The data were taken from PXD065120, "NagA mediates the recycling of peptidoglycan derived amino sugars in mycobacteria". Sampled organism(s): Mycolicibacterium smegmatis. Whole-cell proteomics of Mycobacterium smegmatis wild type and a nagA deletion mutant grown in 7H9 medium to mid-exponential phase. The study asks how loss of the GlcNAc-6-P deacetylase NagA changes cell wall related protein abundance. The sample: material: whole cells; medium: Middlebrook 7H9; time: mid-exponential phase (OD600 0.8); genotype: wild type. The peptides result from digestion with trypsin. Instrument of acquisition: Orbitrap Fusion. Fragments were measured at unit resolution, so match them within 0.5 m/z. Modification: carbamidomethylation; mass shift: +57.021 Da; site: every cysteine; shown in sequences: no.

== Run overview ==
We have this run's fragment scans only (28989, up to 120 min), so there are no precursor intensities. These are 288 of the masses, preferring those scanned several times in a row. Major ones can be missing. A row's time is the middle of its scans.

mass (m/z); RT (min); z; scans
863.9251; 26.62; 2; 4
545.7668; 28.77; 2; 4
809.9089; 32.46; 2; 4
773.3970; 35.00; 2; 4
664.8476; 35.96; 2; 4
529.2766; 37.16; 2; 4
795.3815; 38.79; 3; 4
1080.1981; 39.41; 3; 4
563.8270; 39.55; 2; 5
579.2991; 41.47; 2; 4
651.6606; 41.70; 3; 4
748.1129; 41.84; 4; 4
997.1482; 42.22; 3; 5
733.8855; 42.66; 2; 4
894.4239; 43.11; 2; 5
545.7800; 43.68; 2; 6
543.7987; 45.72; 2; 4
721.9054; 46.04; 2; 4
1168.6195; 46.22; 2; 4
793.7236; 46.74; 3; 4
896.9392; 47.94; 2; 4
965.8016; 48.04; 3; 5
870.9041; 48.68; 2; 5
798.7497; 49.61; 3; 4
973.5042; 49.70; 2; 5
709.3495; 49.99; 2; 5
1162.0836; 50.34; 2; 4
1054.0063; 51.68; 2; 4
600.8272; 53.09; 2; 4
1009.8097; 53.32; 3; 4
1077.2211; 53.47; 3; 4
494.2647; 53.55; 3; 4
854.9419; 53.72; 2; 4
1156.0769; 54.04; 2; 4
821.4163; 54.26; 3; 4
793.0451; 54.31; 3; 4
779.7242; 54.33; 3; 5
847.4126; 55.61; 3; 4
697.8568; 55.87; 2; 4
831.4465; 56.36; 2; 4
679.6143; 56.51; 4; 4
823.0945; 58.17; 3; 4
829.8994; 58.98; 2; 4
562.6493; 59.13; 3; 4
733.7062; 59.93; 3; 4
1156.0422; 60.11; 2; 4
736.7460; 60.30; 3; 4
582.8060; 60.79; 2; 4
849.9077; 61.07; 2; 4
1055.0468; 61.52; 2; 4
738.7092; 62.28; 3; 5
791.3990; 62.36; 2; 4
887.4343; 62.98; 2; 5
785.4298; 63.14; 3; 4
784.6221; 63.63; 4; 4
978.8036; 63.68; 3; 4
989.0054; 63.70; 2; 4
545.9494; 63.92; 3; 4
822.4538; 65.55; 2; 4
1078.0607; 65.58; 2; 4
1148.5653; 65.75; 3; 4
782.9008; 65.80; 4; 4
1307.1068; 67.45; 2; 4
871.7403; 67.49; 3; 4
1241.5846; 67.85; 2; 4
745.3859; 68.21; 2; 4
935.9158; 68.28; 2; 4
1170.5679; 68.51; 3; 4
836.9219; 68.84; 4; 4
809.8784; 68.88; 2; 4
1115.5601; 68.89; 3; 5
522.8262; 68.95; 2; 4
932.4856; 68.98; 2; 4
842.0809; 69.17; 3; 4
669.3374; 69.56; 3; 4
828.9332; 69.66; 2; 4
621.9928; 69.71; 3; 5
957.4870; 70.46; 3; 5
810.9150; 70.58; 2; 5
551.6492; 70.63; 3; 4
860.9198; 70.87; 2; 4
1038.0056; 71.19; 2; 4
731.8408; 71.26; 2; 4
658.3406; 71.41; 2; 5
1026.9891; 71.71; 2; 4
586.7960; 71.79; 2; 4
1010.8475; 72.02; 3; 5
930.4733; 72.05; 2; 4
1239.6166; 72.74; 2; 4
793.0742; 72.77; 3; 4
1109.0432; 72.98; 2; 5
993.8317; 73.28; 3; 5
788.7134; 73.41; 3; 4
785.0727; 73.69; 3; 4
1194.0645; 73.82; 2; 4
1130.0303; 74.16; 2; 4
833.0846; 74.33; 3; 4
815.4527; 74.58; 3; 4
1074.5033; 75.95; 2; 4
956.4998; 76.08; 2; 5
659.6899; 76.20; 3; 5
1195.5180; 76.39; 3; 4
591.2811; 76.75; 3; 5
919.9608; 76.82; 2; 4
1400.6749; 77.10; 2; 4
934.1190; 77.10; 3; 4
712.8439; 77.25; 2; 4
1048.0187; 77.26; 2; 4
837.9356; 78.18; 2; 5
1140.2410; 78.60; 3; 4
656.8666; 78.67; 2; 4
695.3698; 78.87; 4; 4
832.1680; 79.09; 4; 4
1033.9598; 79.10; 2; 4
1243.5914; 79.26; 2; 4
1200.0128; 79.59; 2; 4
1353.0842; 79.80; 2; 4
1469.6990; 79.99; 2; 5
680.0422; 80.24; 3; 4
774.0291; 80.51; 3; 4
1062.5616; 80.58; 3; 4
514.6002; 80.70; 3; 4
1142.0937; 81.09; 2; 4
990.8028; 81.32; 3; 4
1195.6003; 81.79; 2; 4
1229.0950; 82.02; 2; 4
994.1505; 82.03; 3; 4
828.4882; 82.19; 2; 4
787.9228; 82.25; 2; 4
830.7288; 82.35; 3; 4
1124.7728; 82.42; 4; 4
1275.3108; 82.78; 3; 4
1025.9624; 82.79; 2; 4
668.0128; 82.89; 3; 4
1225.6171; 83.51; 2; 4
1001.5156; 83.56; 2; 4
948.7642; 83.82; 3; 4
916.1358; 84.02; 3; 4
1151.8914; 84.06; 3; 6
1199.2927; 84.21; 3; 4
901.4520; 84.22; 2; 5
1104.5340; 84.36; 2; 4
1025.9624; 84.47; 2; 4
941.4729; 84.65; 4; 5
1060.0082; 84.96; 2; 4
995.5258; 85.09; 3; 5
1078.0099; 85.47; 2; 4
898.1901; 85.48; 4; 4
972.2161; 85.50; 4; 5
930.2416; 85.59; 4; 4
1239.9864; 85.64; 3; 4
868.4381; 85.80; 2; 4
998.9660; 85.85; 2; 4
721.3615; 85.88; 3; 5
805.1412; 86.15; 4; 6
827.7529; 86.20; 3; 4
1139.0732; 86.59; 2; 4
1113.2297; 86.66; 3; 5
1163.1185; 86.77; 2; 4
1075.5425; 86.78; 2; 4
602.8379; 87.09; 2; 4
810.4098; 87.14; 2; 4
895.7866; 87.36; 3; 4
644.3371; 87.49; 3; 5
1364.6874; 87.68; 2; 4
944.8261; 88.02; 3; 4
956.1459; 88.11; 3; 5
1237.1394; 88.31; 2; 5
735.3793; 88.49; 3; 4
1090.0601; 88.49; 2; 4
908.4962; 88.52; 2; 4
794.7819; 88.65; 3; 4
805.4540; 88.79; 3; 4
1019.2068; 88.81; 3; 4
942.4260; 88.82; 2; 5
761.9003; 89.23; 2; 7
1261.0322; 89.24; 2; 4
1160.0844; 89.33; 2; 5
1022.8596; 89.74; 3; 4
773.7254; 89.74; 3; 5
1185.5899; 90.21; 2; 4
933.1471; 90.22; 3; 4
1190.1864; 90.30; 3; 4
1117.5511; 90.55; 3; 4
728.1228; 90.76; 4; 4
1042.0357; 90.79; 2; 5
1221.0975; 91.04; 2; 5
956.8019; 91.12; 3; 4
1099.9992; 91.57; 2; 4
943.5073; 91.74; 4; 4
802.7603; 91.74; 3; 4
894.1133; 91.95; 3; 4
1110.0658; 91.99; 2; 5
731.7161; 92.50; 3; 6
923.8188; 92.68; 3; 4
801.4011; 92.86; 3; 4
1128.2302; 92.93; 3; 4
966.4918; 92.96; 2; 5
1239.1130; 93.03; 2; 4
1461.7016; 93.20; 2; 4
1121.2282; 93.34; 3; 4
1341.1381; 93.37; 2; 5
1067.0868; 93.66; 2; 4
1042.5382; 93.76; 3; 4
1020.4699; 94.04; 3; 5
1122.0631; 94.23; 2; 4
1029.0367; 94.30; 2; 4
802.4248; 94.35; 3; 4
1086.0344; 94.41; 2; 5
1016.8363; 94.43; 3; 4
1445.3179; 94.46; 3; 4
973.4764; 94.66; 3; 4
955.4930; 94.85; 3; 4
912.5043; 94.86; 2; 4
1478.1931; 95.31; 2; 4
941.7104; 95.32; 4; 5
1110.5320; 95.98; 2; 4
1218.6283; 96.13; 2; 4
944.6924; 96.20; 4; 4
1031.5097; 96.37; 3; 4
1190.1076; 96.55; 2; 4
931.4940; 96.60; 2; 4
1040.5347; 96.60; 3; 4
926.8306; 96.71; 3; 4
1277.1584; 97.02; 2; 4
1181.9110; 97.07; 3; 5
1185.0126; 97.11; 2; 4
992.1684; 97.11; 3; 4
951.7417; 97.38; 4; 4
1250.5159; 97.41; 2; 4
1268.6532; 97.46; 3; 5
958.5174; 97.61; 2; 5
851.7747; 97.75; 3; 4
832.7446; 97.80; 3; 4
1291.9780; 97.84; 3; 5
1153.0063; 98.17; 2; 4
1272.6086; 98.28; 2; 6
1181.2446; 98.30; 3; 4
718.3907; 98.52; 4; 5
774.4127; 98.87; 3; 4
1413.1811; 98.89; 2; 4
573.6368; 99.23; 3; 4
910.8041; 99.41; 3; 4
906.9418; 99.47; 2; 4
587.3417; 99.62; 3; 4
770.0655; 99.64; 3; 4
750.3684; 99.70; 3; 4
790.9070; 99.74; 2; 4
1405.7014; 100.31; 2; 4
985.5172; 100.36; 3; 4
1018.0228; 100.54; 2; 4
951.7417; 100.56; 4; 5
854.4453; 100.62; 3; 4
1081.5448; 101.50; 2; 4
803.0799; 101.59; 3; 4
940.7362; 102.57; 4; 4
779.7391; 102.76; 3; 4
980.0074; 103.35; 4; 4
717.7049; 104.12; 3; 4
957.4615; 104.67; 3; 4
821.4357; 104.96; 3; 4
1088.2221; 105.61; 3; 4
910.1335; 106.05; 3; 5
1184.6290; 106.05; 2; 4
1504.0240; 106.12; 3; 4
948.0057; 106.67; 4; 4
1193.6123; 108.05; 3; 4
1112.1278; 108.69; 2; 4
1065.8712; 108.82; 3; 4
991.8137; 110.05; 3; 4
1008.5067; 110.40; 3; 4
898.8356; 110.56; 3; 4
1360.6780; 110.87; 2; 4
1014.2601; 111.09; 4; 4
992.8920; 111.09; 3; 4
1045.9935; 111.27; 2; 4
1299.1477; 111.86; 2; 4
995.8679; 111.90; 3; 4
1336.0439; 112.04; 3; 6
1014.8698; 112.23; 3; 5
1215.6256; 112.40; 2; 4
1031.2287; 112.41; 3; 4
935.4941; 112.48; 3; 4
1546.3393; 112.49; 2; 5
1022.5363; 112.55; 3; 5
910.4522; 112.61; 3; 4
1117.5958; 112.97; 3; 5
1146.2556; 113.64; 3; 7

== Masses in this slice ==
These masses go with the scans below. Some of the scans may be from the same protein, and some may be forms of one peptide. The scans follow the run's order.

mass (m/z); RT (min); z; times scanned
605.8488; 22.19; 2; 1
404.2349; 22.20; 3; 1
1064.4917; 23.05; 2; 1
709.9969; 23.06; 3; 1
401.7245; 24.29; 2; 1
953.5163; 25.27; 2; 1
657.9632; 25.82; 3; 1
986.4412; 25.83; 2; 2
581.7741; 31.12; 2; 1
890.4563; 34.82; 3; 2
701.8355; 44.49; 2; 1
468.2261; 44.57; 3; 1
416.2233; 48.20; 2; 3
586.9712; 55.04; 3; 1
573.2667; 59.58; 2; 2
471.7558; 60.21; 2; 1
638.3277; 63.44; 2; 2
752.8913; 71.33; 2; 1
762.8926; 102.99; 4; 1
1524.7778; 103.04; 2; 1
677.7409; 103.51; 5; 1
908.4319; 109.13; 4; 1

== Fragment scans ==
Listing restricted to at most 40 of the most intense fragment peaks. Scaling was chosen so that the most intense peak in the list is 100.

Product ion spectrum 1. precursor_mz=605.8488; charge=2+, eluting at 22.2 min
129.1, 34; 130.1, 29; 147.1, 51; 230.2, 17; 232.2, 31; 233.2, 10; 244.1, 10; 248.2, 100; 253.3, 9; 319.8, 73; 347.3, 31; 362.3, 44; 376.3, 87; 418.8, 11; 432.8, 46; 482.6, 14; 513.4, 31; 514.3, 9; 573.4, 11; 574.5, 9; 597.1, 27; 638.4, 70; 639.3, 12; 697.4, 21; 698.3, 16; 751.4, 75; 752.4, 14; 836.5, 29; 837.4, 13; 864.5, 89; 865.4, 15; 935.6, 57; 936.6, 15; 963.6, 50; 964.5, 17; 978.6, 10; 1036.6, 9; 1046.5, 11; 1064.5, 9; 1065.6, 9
Plausible peptides:
* RAHGTDIIVTK: 99%
Source protein: UPF0336 protein MSMEG_1340 (MSMEG_1340, A0QS40)
Interpreted peaks:
a1 129.1
y1 147.1
y2-H2O 230.2
y2 248.2
b6(2+) 319.8
y3 347.3
b7(2+) 376.3
b8(2+) 432.8
y5 573.4
precursor-H2O(2+) 597.1
b6 638.4
b6 13C 639.3
b7 751.4
b7 13C 752.4
a8 836.5
b8 864.5
b8 13C 865.4
b9 963.6
b9 13C 964.5
y10-H2O or a10 1036.6
b10-H2O 1046.5
b10 1064.5

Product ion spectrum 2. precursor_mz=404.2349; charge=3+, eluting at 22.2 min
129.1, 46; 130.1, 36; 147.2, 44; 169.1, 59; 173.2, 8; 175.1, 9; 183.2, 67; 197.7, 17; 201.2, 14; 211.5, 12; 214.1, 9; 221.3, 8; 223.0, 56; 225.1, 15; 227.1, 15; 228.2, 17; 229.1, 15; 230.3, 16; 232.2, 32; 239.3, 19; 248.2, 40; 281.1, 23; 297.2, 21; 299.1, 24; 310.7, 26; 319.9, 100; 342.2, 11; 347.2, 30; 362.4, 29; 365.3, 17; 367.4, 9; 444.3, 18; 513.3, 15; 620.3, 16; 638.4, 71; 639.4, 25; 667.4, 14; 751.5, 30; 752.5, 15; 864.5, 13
The same neutral mass as scan 1, in a different charge state and at about the same time. Recurring here: that scan's b6, b6(2+), b7, b8, y1 and y2.
Plausible peptides:
* RAHGTDIIVTK: 99%
Source protein: UPF0336 protein MSMEG_1340 (MSMEG_1340, A0QS40)
Interpreted peaks:
y1-H2O or a1 129.1
y1 147.2
b3(2+) 183.2
b2 228.2
y2 248.2
b6-H2O(2+) 310.7
b6(2+) 319.9
y3 or b3-H2O 347.2
b3 365.3
b7-H2O(2+) 367.4
b6-H2O 620.3
b6 638.4
b6 13C 639.4
b7 751.5
b7 13C 752.5
b8 864.5

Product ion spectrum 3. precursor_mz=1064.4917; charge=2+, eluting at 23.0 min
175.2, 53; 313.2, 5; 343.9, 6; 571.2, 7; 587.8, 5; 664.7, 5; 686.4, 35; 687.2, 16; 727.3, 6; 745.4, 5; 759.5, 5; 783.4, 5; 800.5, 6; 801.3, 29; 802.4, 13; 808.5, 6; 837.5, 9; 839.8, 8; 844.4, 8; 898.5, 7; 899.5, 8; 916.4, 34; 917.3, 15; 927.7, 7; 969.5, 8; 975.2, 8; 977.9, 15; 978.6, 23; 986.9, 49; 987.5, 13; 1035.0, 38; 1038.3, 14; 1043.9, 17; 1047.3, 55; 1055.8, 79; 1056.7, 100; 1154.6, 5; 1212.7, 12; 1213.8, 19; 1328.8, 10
Plausible peptides:
* RGGGGGEDDDLPGASAAGQERR: 90%
Source protein: Prokaryotic ubiquitin-like protein Pup (pup, A0QZ48)
Interpreted peaks:
y1 175.2
y2-H2O 313.2
b7 571.2
b8 686.4
b8 13C 687.2
b9-H2O 783.4
b9 801.3
b9 13C 802.4
y16(2+) 844.4
b10-H2O 898.5
b10 916.4
b10 13C 917.3
y21(2+) 986.9
precursor-H2O(2+) 1055.8
y12 1212.7

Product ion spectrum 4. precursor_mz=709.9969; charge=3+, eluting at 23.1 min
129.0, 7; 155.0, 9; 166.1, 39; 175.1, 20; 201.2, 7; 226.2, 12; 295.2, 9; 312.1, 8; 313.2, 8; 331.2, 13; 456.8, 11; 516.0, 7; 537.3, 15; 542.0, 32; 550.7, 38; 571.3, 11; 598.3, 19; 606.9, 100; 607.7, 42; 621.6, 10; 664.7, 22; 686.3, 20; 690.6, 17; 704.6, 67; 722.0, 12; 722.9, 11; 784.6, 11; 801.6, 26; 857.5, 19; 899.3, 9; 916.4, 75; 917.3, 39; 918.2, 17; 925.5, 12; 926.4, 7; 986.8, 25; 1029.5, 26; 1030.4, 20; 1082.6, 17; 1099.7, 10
Same neutral mass as scan 3, in a different charge state and at about the same time. Shared peaks include scan 3's b8, b10, y1 and y21(2+).
Plausible peptides:
* RGGGGGEDDDLPGASAAGQERR: 90%
Source protein: Prokaryotic ubiquitin-like protein Pup (pup, A0QZ48)
Interpreted peaks:
a1 129.0
y2(2+) 166.1
y1 175.1
y2-H2O 313.2
y2 331.2
y11(2+) 550.7
b7 or y4-NH3 571.3
y12(2+) 606.9
y13(2+) 664.7
b8 686.3
y14(2+) 722.0
y8-NH3 857.5
b10-NH3 or b20(2+) 899.3
b10 916.4
b10 13C 917.3
y21(2+) 986.8
b11 1029.5
b11 13C 1030.4
y11-NH3 1082.6
y11 1099.7

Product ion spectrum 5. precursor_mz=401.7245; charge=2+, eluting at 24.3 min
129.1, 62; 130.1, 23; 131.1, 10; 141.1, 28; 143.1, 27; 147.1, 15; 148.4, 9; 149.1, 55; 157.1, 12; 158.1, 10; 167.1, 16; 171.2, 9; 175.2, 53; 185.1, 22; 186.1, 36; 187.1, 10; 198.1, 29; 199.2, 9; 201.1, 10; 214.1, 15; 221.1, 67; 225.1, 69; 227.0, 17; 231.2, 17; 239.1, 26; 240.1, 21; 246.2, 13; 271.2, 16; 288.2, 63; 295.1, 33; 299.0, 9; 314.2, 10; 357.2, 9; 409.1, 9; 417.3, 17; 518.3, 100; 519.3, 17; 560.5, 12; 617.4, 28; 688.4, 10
Plausible peptides:
* GGAVTEIR: 99%
Source protein: MurNAc-LAA domain-containing protein (MSMEI_6744, I7FPF9)
Interpreted peaks:
y1-H2O 157.1
y1 175.2
b3 186.1
y2-NH3 271.2
y2 288.2
y3 417.3
y4 518.3
y4 13C 519.3
y5 617.4
y6 688.4

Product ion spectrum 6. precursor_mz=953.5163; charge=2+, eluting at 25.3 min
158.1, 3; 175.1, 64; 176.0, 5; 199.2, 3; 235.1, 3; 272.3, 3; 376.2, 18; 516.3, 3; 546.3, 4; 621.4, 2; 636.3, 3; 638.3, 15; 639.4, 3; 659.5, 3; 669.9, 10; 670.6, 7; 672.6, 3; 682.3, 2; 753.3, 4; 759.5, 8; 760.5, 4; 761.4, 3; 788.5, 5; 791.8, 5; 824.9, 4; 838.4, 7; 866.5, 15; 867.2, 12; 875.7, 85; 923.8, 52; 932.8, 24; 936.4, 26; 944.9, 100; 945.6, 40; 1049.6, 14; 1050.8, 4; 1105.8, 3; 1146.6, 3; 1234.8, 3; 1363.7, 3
Plausible peptides:
* VTGGSPHAIREEELVRR: 99%
Source protein: MurNAc-LAA domain-containing protein (MSMEI_6744, I7FPF9)
Interpreted peaks:
y1-NH3 158.1
y1 175.1
b7 636.3
y5 672.6
b13(2+) 682.3
y14(2+) 824.9
b16(2+) 866.5
precursor-H2O(2+) 944.9
b11 1105.8
b12 1234.8
b13 1363.7

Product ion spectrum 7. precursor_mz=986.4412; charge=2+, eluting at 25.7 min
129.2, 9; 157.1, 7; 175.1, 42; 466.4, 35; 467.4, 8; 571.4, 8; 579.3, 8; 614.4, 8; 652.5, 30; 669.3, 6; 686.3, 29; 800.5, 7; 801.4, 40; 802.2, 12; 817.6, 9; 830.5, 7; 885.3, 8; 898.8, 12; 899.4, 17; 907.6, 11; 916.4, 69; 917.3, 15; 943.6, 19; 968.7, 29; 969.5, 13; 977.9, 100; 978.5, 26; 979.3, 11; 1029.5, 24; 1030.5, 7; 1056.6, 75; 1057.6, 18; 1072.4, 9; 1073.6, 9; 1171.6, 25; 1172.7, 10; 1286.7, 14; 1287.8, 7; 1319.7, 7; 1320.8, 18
Against scan 3, the neutral mass is about 156.10 Da lighter. Shared peaks include scan 3's b7, b8, b9, b10 and y1. Moved by the same mass: scan 3's y12 to 1056.6 (y11 here).
Plausible peptides:
* RGGGGGEDDDLPGASAAGQER: 90%
Source protein: Prokaryotic ubiquitin-like protein Pup (pup, A0QZ48)
Interpreted peaks:
a1 129.2
y1-H2O 157.1
y1 175.1
b7 571.4
y6-NH3 614.4
b8-NH3 669.3
b8 686.3
b9 801.4
b9 13C 802.2
b10 916.4
b10 13C 917.3
y10 943.6
precursor-H2O(2+) 977.9
b11 1029.5
b11 13C 1030.5
y11 1056.6
y11 13C 1057.6
y12 1171.6
y12 13C 1172.7
y13 1286.7
y13 13C 1287.8

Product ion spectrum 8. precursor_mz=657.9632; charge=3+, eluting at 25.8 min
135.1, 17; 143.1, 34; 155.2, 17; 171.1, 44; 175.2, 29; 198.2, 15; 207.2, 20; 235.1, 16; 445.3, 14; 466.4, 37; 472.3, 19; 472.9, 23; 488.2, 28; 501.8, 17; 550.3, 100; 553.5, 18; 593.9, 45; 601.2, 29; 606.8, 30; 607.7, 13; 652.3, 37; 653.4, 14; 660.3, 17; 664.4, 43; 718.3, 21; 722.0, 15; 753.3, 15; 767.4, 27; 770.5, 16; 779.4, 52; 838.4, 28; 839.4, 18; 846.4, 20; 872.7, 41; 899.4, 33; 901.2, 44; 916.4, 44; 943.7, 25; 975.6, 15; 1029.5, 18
Relative to scan 4, this peptide measures about 156.10 Da lighter. The peaks in common include scan 4's y1, y12(2+) and y14(2+).
Plausible peptides:
* GGGGGEDDDLPGASAAGQERR: 99%
Source protein: Prokaryotic ubiquitin-like protein Pup (pup, A0QZ48)
Interpreted peaks:
y1 175.2
y10(2+) 501.8
y18(3+) 601.2
y12(2+) 606.8
precursor-H2O(3+) 652.3
y13(2+) or b16(2+) 664.4
y14(2+) 722.0
y15-H2O(2+) or y7-NH3 770.5
y15(2+) 779.4
y17(2+) 872.7
b20(2+) 899.4
y18(2+) 901.2

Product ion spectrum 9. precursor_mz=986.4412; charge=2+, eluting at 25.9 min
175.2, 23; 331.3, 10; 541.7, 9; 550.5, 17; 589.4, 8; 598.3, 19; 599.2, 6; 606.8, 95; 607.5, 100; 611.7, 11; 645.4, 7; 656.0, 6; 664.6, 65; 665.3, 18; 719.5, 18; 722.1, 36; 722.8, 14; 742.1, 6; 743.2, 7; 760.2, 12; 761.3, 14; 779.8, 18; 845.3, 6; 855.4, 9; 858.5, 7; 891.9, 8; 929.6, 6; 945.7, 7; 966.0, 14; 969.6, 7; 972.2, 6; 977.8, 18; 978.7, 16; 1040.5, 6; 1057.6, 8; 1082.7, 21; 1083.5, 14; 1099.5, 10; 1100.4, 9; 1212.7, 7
The same neutral mass as scan 8, in a different charge state and at about the same time. The peaks in common include scan 8's y1, y12(2+), y14(2+) and y15(2+).
Plausible peptides:
* GGGGGEDDDLPGASAAGQERR: 90%
Source protein: Prokaryotic ubiquitin-like protein Pup (pup, A0QZ48)
Interpreted peaks:
y1 175.2
y2 331.3
y11(2+) 550.5
y12(2+) 606.8
y5 645.4
y13(2+) 664.6
y14(2+) 722.1
b9-H2O 742.1
b9-NH3 743.2
b9 760.2
y15(2+) 779.8
a10 845.3
b10-H2O 855.4
y18-H2O(2+) 891.9
y19(2+) 929.6
y9 945.7
y11-NH3 1082.7
y11-NH3 13C 1083.5
y11 1099.5
y12 1212.7

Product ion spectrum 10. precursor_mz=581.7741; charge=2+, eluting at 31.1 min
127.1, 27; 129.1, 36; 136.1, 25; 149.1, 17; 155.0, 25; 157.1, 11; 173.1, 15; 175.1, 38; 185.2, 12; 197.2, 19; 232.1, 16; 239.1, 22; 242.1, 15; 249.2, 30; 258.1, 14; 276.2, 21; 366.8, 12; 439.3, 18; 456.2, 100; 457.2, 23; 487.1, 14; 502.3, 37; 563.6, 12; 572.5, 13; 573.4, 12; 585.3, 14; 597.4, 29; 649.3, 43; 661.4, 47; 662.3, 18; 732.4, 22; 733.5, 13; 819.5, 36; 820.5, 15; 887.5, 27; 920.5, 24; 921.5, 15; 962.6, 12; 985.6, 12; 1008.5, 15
Plausible peptides:
* ISDADPEM(ox)LR: 40%
Source protein: Manganese transport regulator (sirR, I7G0F8), if the peptide is right
Interpreted peaks:
y1-H2O 157.1
a2 173.1
y1 175.1
b5 502.3
y5 661.4
y5 13C 662.3
y8 962.6

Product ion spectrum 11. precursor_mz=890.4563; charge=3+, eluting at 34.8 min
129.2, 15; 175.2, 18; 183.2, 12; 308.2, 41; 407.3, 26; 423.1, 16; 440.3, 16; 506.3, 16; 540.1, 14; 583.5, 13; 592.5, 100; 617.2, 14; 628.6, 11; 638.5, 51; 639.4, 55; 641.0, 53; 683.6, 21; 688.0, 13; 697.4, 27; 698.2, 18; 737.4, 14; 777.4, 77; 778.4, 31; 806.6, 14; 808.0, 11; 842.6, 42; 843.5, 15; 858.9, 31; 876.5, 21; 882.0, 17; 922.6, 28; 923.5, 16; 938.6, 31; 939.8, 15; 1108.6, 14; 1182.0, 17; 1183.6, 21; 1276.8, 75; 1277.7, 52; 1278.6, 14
Plausible peptides:
* LGHPTRDPHGDPIPAADGQVPTPPAR: 99%
Source protein: Manganese transport regulator (sirR, I7G0F8)
Interpreted peaks:
y1 175.2
b3 308.2
y4 440.3
b5 or b9(2+) 506.3
b17(3+) or b11-H2O(2+) 583.5
b11(2+) 592.5
y6 638.5
b12(2+) 641.0
b13(2+) 697.4
y7 737.4
b7 777.4
b7 13C 778.4
b16-H2O(2+) 808.0
y9 922.6
y9 13C 923.5
y11 1108.6
y23(2+) 1182.0
b11 1183.6
y13 1276.8
y13 13C 1277.7

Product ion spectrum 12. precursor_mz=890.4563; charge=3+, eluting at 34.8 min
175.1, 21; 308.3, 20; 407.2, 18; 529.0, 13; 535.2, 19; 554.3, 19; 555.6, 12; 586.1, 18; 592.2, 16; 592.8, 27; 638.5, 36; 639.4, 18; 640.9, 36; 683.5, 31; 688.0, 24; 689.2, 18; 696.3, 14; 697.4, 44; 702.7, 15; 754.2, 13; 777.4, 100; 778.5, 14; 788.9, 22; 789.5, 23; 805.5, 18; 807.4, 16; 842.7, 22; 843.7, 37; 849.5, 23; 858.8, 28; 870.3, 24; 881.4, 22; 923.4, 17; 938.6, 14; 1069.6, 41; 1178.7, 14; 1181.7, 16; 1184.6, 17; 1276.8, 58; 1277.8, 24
The same precursor as scan 11 and at about the same time. Shared peaks include scan 11's b3, b7, b12(2+), b13(2+), y6, y13 and y23(2+).
Plausible peptides:
* LGHPTRDPHGDPIPAADGQVPTPPAR: 90%
Source protein: Manganese transport regulator (sirR, I7G0F8)
Interpreted peaks:
b3 308.3
b10(2+) 535.2
y6 638.5
y6 13C 639.4
b12(2+) 640.9
b13(2+) 697.4
b7 777.4
b7 13C 778.5
y23(2+) 1181.7
y13 1276.8
y13 13C 1277.8

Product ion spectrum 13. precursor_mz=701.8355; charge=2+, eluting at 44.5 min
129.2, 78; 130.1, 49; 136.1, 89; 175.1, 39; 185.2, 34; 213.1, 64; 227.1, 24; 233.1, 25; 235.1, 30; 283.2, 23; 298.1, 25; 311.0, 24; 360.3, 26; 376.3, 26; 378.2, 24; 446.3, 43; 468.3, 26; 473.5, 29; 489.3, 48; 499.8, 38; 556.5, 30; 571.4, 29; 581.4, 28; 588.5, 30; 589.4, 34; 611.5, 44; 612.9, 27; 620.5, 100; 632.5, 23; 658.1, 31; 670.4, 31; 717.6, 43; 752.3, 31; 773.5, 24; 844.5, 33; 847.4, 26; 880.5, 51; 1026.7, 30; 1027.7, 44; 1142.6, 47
Plausible peptides:
* YPDFYEVGREK: 95%
* YPDYFEVGREK: 5%
The fragments do not clearly separate these candidates.
Source protein: UPF0336 protein MSMEG_1340 (MSMEG_1340, A0QS40)
Interpreted peaks for the first candidate:
y1-H2O 129.2
a2 233.1
b3 376.3
y4 489.3
y5-NH3 571.4
y5 588.5
y10(2+) 620.5
y6 717.6
y7 880.5
y8 1027.7
y9 1142.6

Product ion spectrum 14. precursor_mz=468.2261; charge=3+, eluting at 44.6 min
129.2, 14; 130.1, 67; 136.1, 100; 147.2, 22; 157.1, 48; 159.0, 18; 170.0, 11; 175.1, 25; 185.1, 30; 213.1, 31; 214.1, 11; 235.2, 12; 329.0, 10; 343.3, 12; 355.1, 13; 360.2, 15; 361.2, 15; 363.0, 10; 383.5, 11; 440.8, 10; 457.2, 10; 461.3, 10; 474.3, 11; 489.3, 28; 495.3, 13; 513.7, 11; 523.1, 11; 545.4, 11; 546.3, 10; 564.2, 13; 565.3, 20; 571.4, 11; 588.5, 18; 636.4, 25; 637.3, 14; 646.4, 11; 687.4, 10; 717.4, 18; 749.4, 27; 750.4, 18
The same neutral mass as scan 13, at another charge and at about the same time. The peaks in common include scan 13's y4, y5 and y6.
Plausible peptides:
* YPDFYEVGREK: 95%
Source protein: UPF0336 protein MSMEG_1340 (MSMEG_1340, A0QS40)
Interpreted peaks:
y1-NH3 130.1
imm. Y 136.1
y1 147.2
y7(2+) 440.8
y4 489.3
a4 495.3
b9(2+) 564.2
y5 588.5
y6 717.4

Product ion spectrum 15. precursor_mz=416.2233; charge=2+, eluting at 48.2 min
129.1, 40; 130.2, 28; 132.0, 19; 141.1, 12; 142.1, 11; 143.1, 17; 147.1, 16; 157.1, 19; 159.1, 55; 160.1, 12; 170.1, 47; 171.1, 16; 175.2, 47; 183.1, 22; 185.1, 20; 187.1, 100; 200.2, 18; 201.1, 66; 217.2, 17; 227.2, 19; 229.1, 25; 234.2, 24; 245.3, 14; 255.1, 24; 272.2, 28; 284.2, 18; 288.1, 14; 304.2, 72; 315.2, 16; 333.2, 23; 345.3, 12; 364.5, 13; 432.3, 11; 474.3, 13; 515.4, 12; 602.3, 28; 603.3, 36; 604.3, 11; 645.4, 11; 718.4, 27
Plausible peptides:
* LDALM(ox)PR: 98%
Source protein: MmpL5 protein (MSMEG_4383, A0R0H0)
Interpreted peaks:
y1-H2O 157.1
y1 175.2
a2 201.1
b2 229.1
y2-NH3 255.1
y2 or a3 272.2
y5 603.3
y5 13C 604.3
y6 718.4

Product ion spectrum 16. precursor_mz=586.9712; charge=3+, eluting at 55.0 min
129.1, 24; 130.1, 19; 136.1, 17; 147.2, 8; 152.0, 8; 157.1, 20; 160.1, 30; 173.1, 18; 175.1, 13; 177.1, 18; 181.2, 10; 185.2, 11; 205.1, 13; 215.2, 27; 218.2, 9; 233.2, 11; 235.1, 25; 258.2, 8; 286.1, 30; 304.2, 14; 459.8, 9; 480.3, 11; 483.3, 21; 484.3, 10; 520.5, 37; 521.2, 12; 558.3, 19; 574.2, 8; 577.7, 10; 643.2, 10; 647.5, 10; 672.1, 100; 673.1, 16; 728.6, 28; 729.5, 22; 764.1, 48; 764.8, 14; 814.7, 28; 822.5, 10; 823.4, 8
Plausible peptides:
* MTAIGMDTVLSRPPNR: 99%
Source protein: MurNAc-LAA domain-containing protein (MSMEI_6744, I7FPF9)
Interpreted peaks:
y1-H2O 157.1
y1 175.1
a2 205.1
b2-H2O 215.2
b2 233.2
b3-H2O 286.1
b3 304.2
y4 483.3
y9(2+) 520.5
y12(2+) 672.1
y13(2+) 728.6
y14(2+) 764.1
y15(2+) 814.7
y7-NH3 822.5

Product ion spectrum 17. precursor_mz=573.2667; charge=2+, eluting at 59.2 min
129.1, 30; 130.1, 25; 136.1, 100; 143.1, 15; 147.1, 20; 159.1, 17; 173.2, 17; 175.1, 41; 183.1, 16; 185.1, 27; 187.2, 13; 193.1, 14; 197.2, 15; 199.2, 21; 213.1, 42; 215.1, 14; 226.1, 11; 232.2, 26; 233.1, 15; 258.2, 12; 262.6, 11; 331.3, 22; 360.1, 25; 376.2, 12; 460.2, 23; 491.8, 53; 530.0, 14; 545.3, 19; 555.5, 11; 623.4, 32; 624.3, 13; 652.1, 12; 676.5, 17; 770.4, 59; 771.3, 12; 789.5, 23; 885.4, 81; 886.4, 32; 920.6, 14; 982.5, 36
Compared with scan 13, the neutral mass is about 257.14 Da lighter. Shared peaks include that scan's b3. Moved by the same mass: scan 13's y4 to 232.2 (y2 here), y5 to 331.3 (y3 here), y6 to 460.2 (y4 here), y7 to 623.4 (y5 here), y8 to 770.4 (y6 here).
Plausible peptides:
* YPDFYEVGR: 95%
Source protein: UPF0336 protein MSMEG_1340 (MSMEG_1340, A0QS40)
Interpreted peaks:
y1 175.1
y2-NH3 215.1
y2 232.2
y3 331.3
b3 376.2
y4 460.2
y8(2+) 491.8
y5 623.4
y5 13C 624.3
y6 770.4
y6 13C 771.3
y7 885.4
y7 13C 886.4
y8 982.5

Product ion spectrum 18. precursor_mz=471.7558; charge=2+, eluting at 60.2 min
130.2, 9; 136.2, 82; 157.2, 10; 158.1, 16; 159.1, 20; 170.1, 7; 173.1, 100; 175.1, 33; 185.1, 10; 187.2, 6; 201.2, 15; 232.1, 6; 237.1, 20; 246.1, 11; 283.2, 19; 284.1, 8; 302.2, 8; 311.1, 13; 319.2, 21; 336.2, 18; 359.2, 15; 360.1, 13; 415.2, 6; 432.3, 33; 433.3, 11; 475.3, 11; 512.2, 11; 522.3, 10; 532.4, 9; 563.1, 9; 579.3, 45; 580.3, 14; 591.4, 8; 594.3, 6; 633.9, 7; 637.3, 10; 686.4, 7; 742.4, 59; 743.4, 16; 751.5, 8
Plausible peptides:
* SLYFLGSR: 99%
Source protein: MurNAc-LAA domain-containing protein (MSMEI_6744, I7FPF9)
Interpreted peaks:
imm. Y 136.2
y1-H2O 157.2
y1-NH3 158.1
a2 173.1
y1 175.1
b2 201.2
y3-NH3 302.2
y3 319.2
a3 336.2
y4-NH3 415.2
y4 432.3
y4 13C 433.3
y5 579.3
y5 13C 580.3
y6 742.4
y6 13C 743.4

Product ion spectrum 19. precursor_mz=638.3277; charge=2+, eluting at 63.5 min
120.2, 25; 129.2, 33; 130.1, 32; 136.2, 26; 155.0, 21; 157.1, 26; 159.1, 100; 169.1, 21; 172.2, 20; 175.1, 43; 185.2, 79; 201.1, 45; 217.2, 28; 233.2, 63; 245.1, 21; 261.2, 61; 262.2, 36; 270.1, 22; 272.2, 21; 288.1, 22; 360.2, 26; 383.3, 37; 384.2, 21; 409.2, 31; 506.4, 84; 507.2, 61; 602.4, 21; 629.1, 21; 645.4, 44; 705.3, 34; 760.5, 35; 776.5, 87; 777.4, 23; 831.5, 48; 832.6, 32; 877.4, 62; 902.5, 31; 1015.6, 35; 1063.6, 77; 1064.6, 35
Plausible peptides:
* VIWTAQEWSR: 99%
Source protein: Manganese transport regulator (sirR, I7G0F8)
Interpreted peaks:
y1-H2O 157.1
imm. W 159.1
y1 175.1
a2 185.2
y2-NH3 245.1
y2 262.2
precursor-H2O(2+) 629.1
y5 705.3
y6 776.5
y6 13C 777.4
y7 877.4
y8 1063.6
y8 13C 1064.6

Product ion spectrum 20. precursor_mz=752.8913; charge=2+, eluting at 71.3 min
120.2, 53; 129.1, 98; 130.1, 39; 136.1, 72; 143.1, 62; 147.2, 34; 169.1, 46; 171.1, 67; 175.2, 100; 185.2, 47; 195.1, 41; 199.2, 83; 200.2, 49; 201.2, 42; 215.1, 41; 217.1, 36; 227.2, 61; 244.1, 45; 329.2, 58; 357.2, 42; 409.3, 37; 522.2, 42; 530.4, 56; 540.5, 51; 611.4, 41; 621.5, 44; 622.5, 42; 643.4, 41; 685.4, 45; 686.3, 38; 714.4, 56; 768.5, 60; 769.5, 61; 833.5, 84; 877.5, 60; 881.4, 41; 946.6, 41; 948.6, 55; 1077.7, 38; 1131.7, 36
Plausible peptides:
* AVDAAEAYAIGLANR: 99%
Source protein: Enoyl-CoA hydratase (MSMEG_1390, A0QS88)
Interpreted peaks:
imm. Y 136.1
a2 143.1
b2 171.1
y1 175.2
b4 357.2
y5 530.4
y6 643.4
y7 714.4
y8 877.5
y9 948.6
y10 1077.7

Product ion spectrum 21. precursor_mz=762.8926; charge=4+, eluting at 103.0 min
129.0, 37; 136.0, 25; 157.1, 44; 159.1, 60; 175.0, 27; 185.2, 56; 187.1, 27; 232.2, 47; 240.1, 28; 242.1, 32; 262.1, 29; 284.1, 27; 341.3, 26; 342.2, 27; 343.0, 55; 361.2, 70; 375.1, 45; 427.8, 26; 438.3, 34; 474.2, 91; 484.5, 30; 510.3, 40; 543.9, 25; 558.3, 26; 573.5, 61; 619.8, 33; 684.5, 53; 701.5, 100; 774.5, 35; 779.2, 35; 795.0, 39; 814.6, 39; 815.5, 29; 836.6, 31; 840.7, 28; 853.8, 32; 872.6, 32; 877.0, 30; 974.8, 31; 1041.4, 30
Plausible peptides:
* QTLIALVDGTGLDEHESPGEATLQVIEGR: 90%
Source protein: Cupin domain protein (MSMEG_5707, A0R452)
Interpreted peaks:
y1-H2O 157.1
y1 175.0
y2 232.2
y3 361.2
b8(2+) 427.8
b4-H2O 438.3
y4 474.2
y10(2+) 558.3
y5 573.5
y6 701.5
y7 814.6
b8-H2O 836.6

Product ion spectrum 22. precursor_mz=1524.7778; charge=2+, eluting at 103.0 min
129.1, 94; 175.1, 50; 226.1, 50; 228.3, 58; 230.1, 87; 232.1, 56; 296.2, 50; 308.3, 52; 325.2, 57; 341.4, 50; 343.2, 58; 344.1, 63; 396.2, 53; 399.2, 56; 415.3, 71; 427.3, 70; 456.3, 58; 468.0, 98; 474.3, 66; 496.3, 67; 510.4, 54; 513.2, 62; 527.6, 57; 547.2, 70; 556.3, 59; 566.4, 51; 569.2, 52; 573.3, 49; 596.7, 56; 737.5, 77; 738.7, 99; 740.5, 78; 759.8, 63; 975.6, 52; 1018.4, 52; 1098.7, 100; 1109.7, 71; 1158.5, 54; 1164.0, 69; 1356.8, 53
The same neutral mass as scan 21, in a different charge state and at about the same time. The peaks in common include that scan's y1, y2, y4 and y5.
Plausible peptides:
* QTLIALVDGTGLDEHESPGEATLQVIEGR: 90%
Source protein: Cupin domain protein (MSMEG_5707, A0R452)
Interpreted peaks:
y1 175.1
b2 230.1
y2 232.1
b3-H2O 325.2
b3 343.2
b4 456.3
y4 474.3
y5 573.3
y13 1356.8

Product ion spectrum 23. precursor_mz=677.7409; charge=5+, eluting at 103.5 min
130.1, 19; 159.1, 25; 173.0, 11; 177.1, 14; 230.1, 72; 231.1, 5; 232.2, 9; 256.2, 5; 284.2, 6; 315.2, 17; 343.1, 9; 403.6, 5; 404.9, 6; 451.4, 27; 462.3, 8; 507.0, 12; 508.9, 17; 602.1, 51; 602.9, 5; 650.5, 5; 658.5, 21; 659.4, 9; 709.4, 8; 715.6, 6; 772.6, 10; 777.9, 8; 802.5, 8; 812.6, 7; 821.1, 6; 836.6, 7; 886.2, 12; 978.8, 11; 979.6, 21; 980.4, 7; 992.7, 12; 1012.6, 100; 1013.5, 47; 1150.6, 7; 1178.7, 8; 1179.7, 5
Plausible peptides:
* GGSDHGLIMQGPHGPISEADILWDLASRLEGR: 90%
Source protein: MurNAc-LAA domain-containing protein (MSMEI_6744, I7FPF9)
Interpreted peaks:
imm. W 159.1
y2 232.2
b6(2+) 256.2
y3-H2O 343.1
y8(2+) 451.4
y9(2+) 508.9
y10(2+) 602.1
y11(2+) 658.5
a8 709.4
b16(2+) 777.9
b17-H2O(2+) 812.6
b18(2+) 886.2
b20(2+) 978.8
b12 1150.6

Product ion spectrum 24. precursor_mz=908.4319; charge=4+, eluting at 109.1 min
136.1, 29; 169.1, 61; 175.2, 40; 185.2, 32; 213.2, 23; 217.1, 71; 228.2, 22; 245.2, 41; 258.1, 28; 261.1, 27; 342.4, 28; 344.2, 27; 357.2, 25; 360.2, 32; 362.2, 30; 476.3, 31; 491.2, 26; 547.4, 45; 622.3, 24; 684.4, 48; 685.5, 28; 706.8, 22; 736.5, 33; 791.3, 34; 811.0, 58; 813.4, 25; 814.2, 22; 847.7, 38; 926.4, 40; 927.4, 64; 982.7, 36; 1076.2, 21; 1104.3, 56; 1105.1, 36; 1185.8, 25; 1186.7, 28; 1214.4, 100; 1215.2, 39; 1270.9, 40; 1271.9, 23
Plausible peptides:
* LMETFLVQELGYGWDEVHDEAEILEHAVSDR: 90%
Source protein: Manganese transport regulator (sirR, I7G0F8)
Interpreted peaks:
imm. Y 136.1
y1 175.2
a2 217.1
b2-NH3 228.2
b2 245.2
b3-NH3 357.2
y3-NH3 360.2
y4 476.3
y5 547.4
b5 622.3
y6 684.4
y6 13C 685.5
y19(3+) 736.5
y14(2+) 811.0
y7 813.4
y22(3+) 847.7
y8 926.4
y17(2+) 982.7
y19(2+) 1104.3
y20(2+) 1185.8
b10-H2O 1186.7
y21(2+) 1214.4
y22(2+) 1270.9

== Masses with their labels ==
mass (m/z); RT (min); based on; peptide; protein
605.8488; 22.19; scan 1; RAHGTDIIVTK; UPF0336 protein MSMEG_1340 (A0QS40)
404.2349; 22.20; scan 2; RAHGTDIIVTK; UPF0336 protein MSMEG_1340 (A0QS40)
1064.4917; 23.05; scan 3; RGGGGGEDDDLPGASAAGQERR; pup
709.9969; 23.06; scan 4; RGGGGGEDDDLPGASAAGQERR; pup
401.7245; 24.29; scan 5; GGAVTEIR; MurNAc-LAA domain-containing protein (I7FPF9)
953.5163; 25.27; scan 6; VTGGSPHAIREEELVRR; MurNAc-LAA domain-containing protein (I7FPF9)
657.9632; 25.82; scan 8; GGGGGEDDDLPGASAAGQERR; pup
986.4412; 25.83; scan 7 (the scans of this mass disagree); RGGGGGEDDDLPGASAAGQER; pup
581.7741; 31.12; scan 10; ISDADPEM(ox)LR (only a guess); sirR, if the peptide is right
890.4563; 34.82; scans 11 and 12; LGHPTRDPHGDPIPAADGQVPTPPAR; sirR
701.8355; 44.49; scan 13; YPDFYEVGREK; UPF0336 protein MSMEG_1340 (A0QS40)
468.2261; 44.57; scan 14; YPDFYEVGREK; UPF0336 protein MSMEG_1340 (A0QS40)
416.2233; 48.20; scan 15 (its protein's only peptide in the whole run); LDALM(ox)PR; MmpL5 protein (A0R0H0) (rests on one peptide)
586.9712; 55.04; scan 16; MTAIGMDTVLSRPPNR; MurNAc-LAA domain-containing protein (I7FPF9)
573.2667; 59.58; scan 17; YPDFYEVGR; UPF0336 protein MSMEG_1340 (A0QS40)
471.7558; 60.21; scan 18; SLYFLGSR; MurNAc-LAA domain-containing protein (I7FPF9)
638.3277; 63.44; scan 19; VIWTAQEWSR; sirR
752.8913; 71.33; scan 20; AVDAAEAYAIGLANR; Enoyl-CoA hydratase (A0QS88)
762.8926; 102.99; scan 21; QTLIALVDGTGLDEHESPGEATLQVIEGR; Cupin domain protein (A0R452)
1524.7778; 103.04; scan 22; QTLIALVDGTGLDEHESPGEATLQVIEGR; Cupin domain protein (A0R452)
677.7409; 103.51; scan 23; GGSDHGLIMQGPHGPISEADILWDLASRLEGR; MurNAc-LAA domain-containing protein (I7FPF9)
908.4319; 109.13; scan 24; LMETFLVQELGYGWDEVHDEAEILEHAVSDR; sirR

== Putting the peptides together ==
- Scans 1, 2, 13, 14 and 17: 3 peptides of UPF0336 protein MSMEG_1340 (MSMEG_1340, A0QS40). These scans cover residues 14-24 and 114-124 of its 158 residues.
- Scans 3, 4, 7, 8 and 9: 3 peptides of Prokaryotic ubiquitin-like protein Pup (pup, A0QZ48). These scans cover residues 8-29 of its 64 residues.
- Scans 5, 6, 16, 18 and 23: 5 peptides of MurNAc-LAA domain-containing protein (MSMEI_6744, I7FPF9). These scans cover residues 20-27, 161-185 and 202-249 of its 406 residues.
- Scans 11, 12, 19 and 24: 3 peptides of Manganese transport regulator (sirR, I7G0F8). These scans cover residues 20-29, 88-118 and 127-152 of its 236 residues. Scan 10 may belong here too.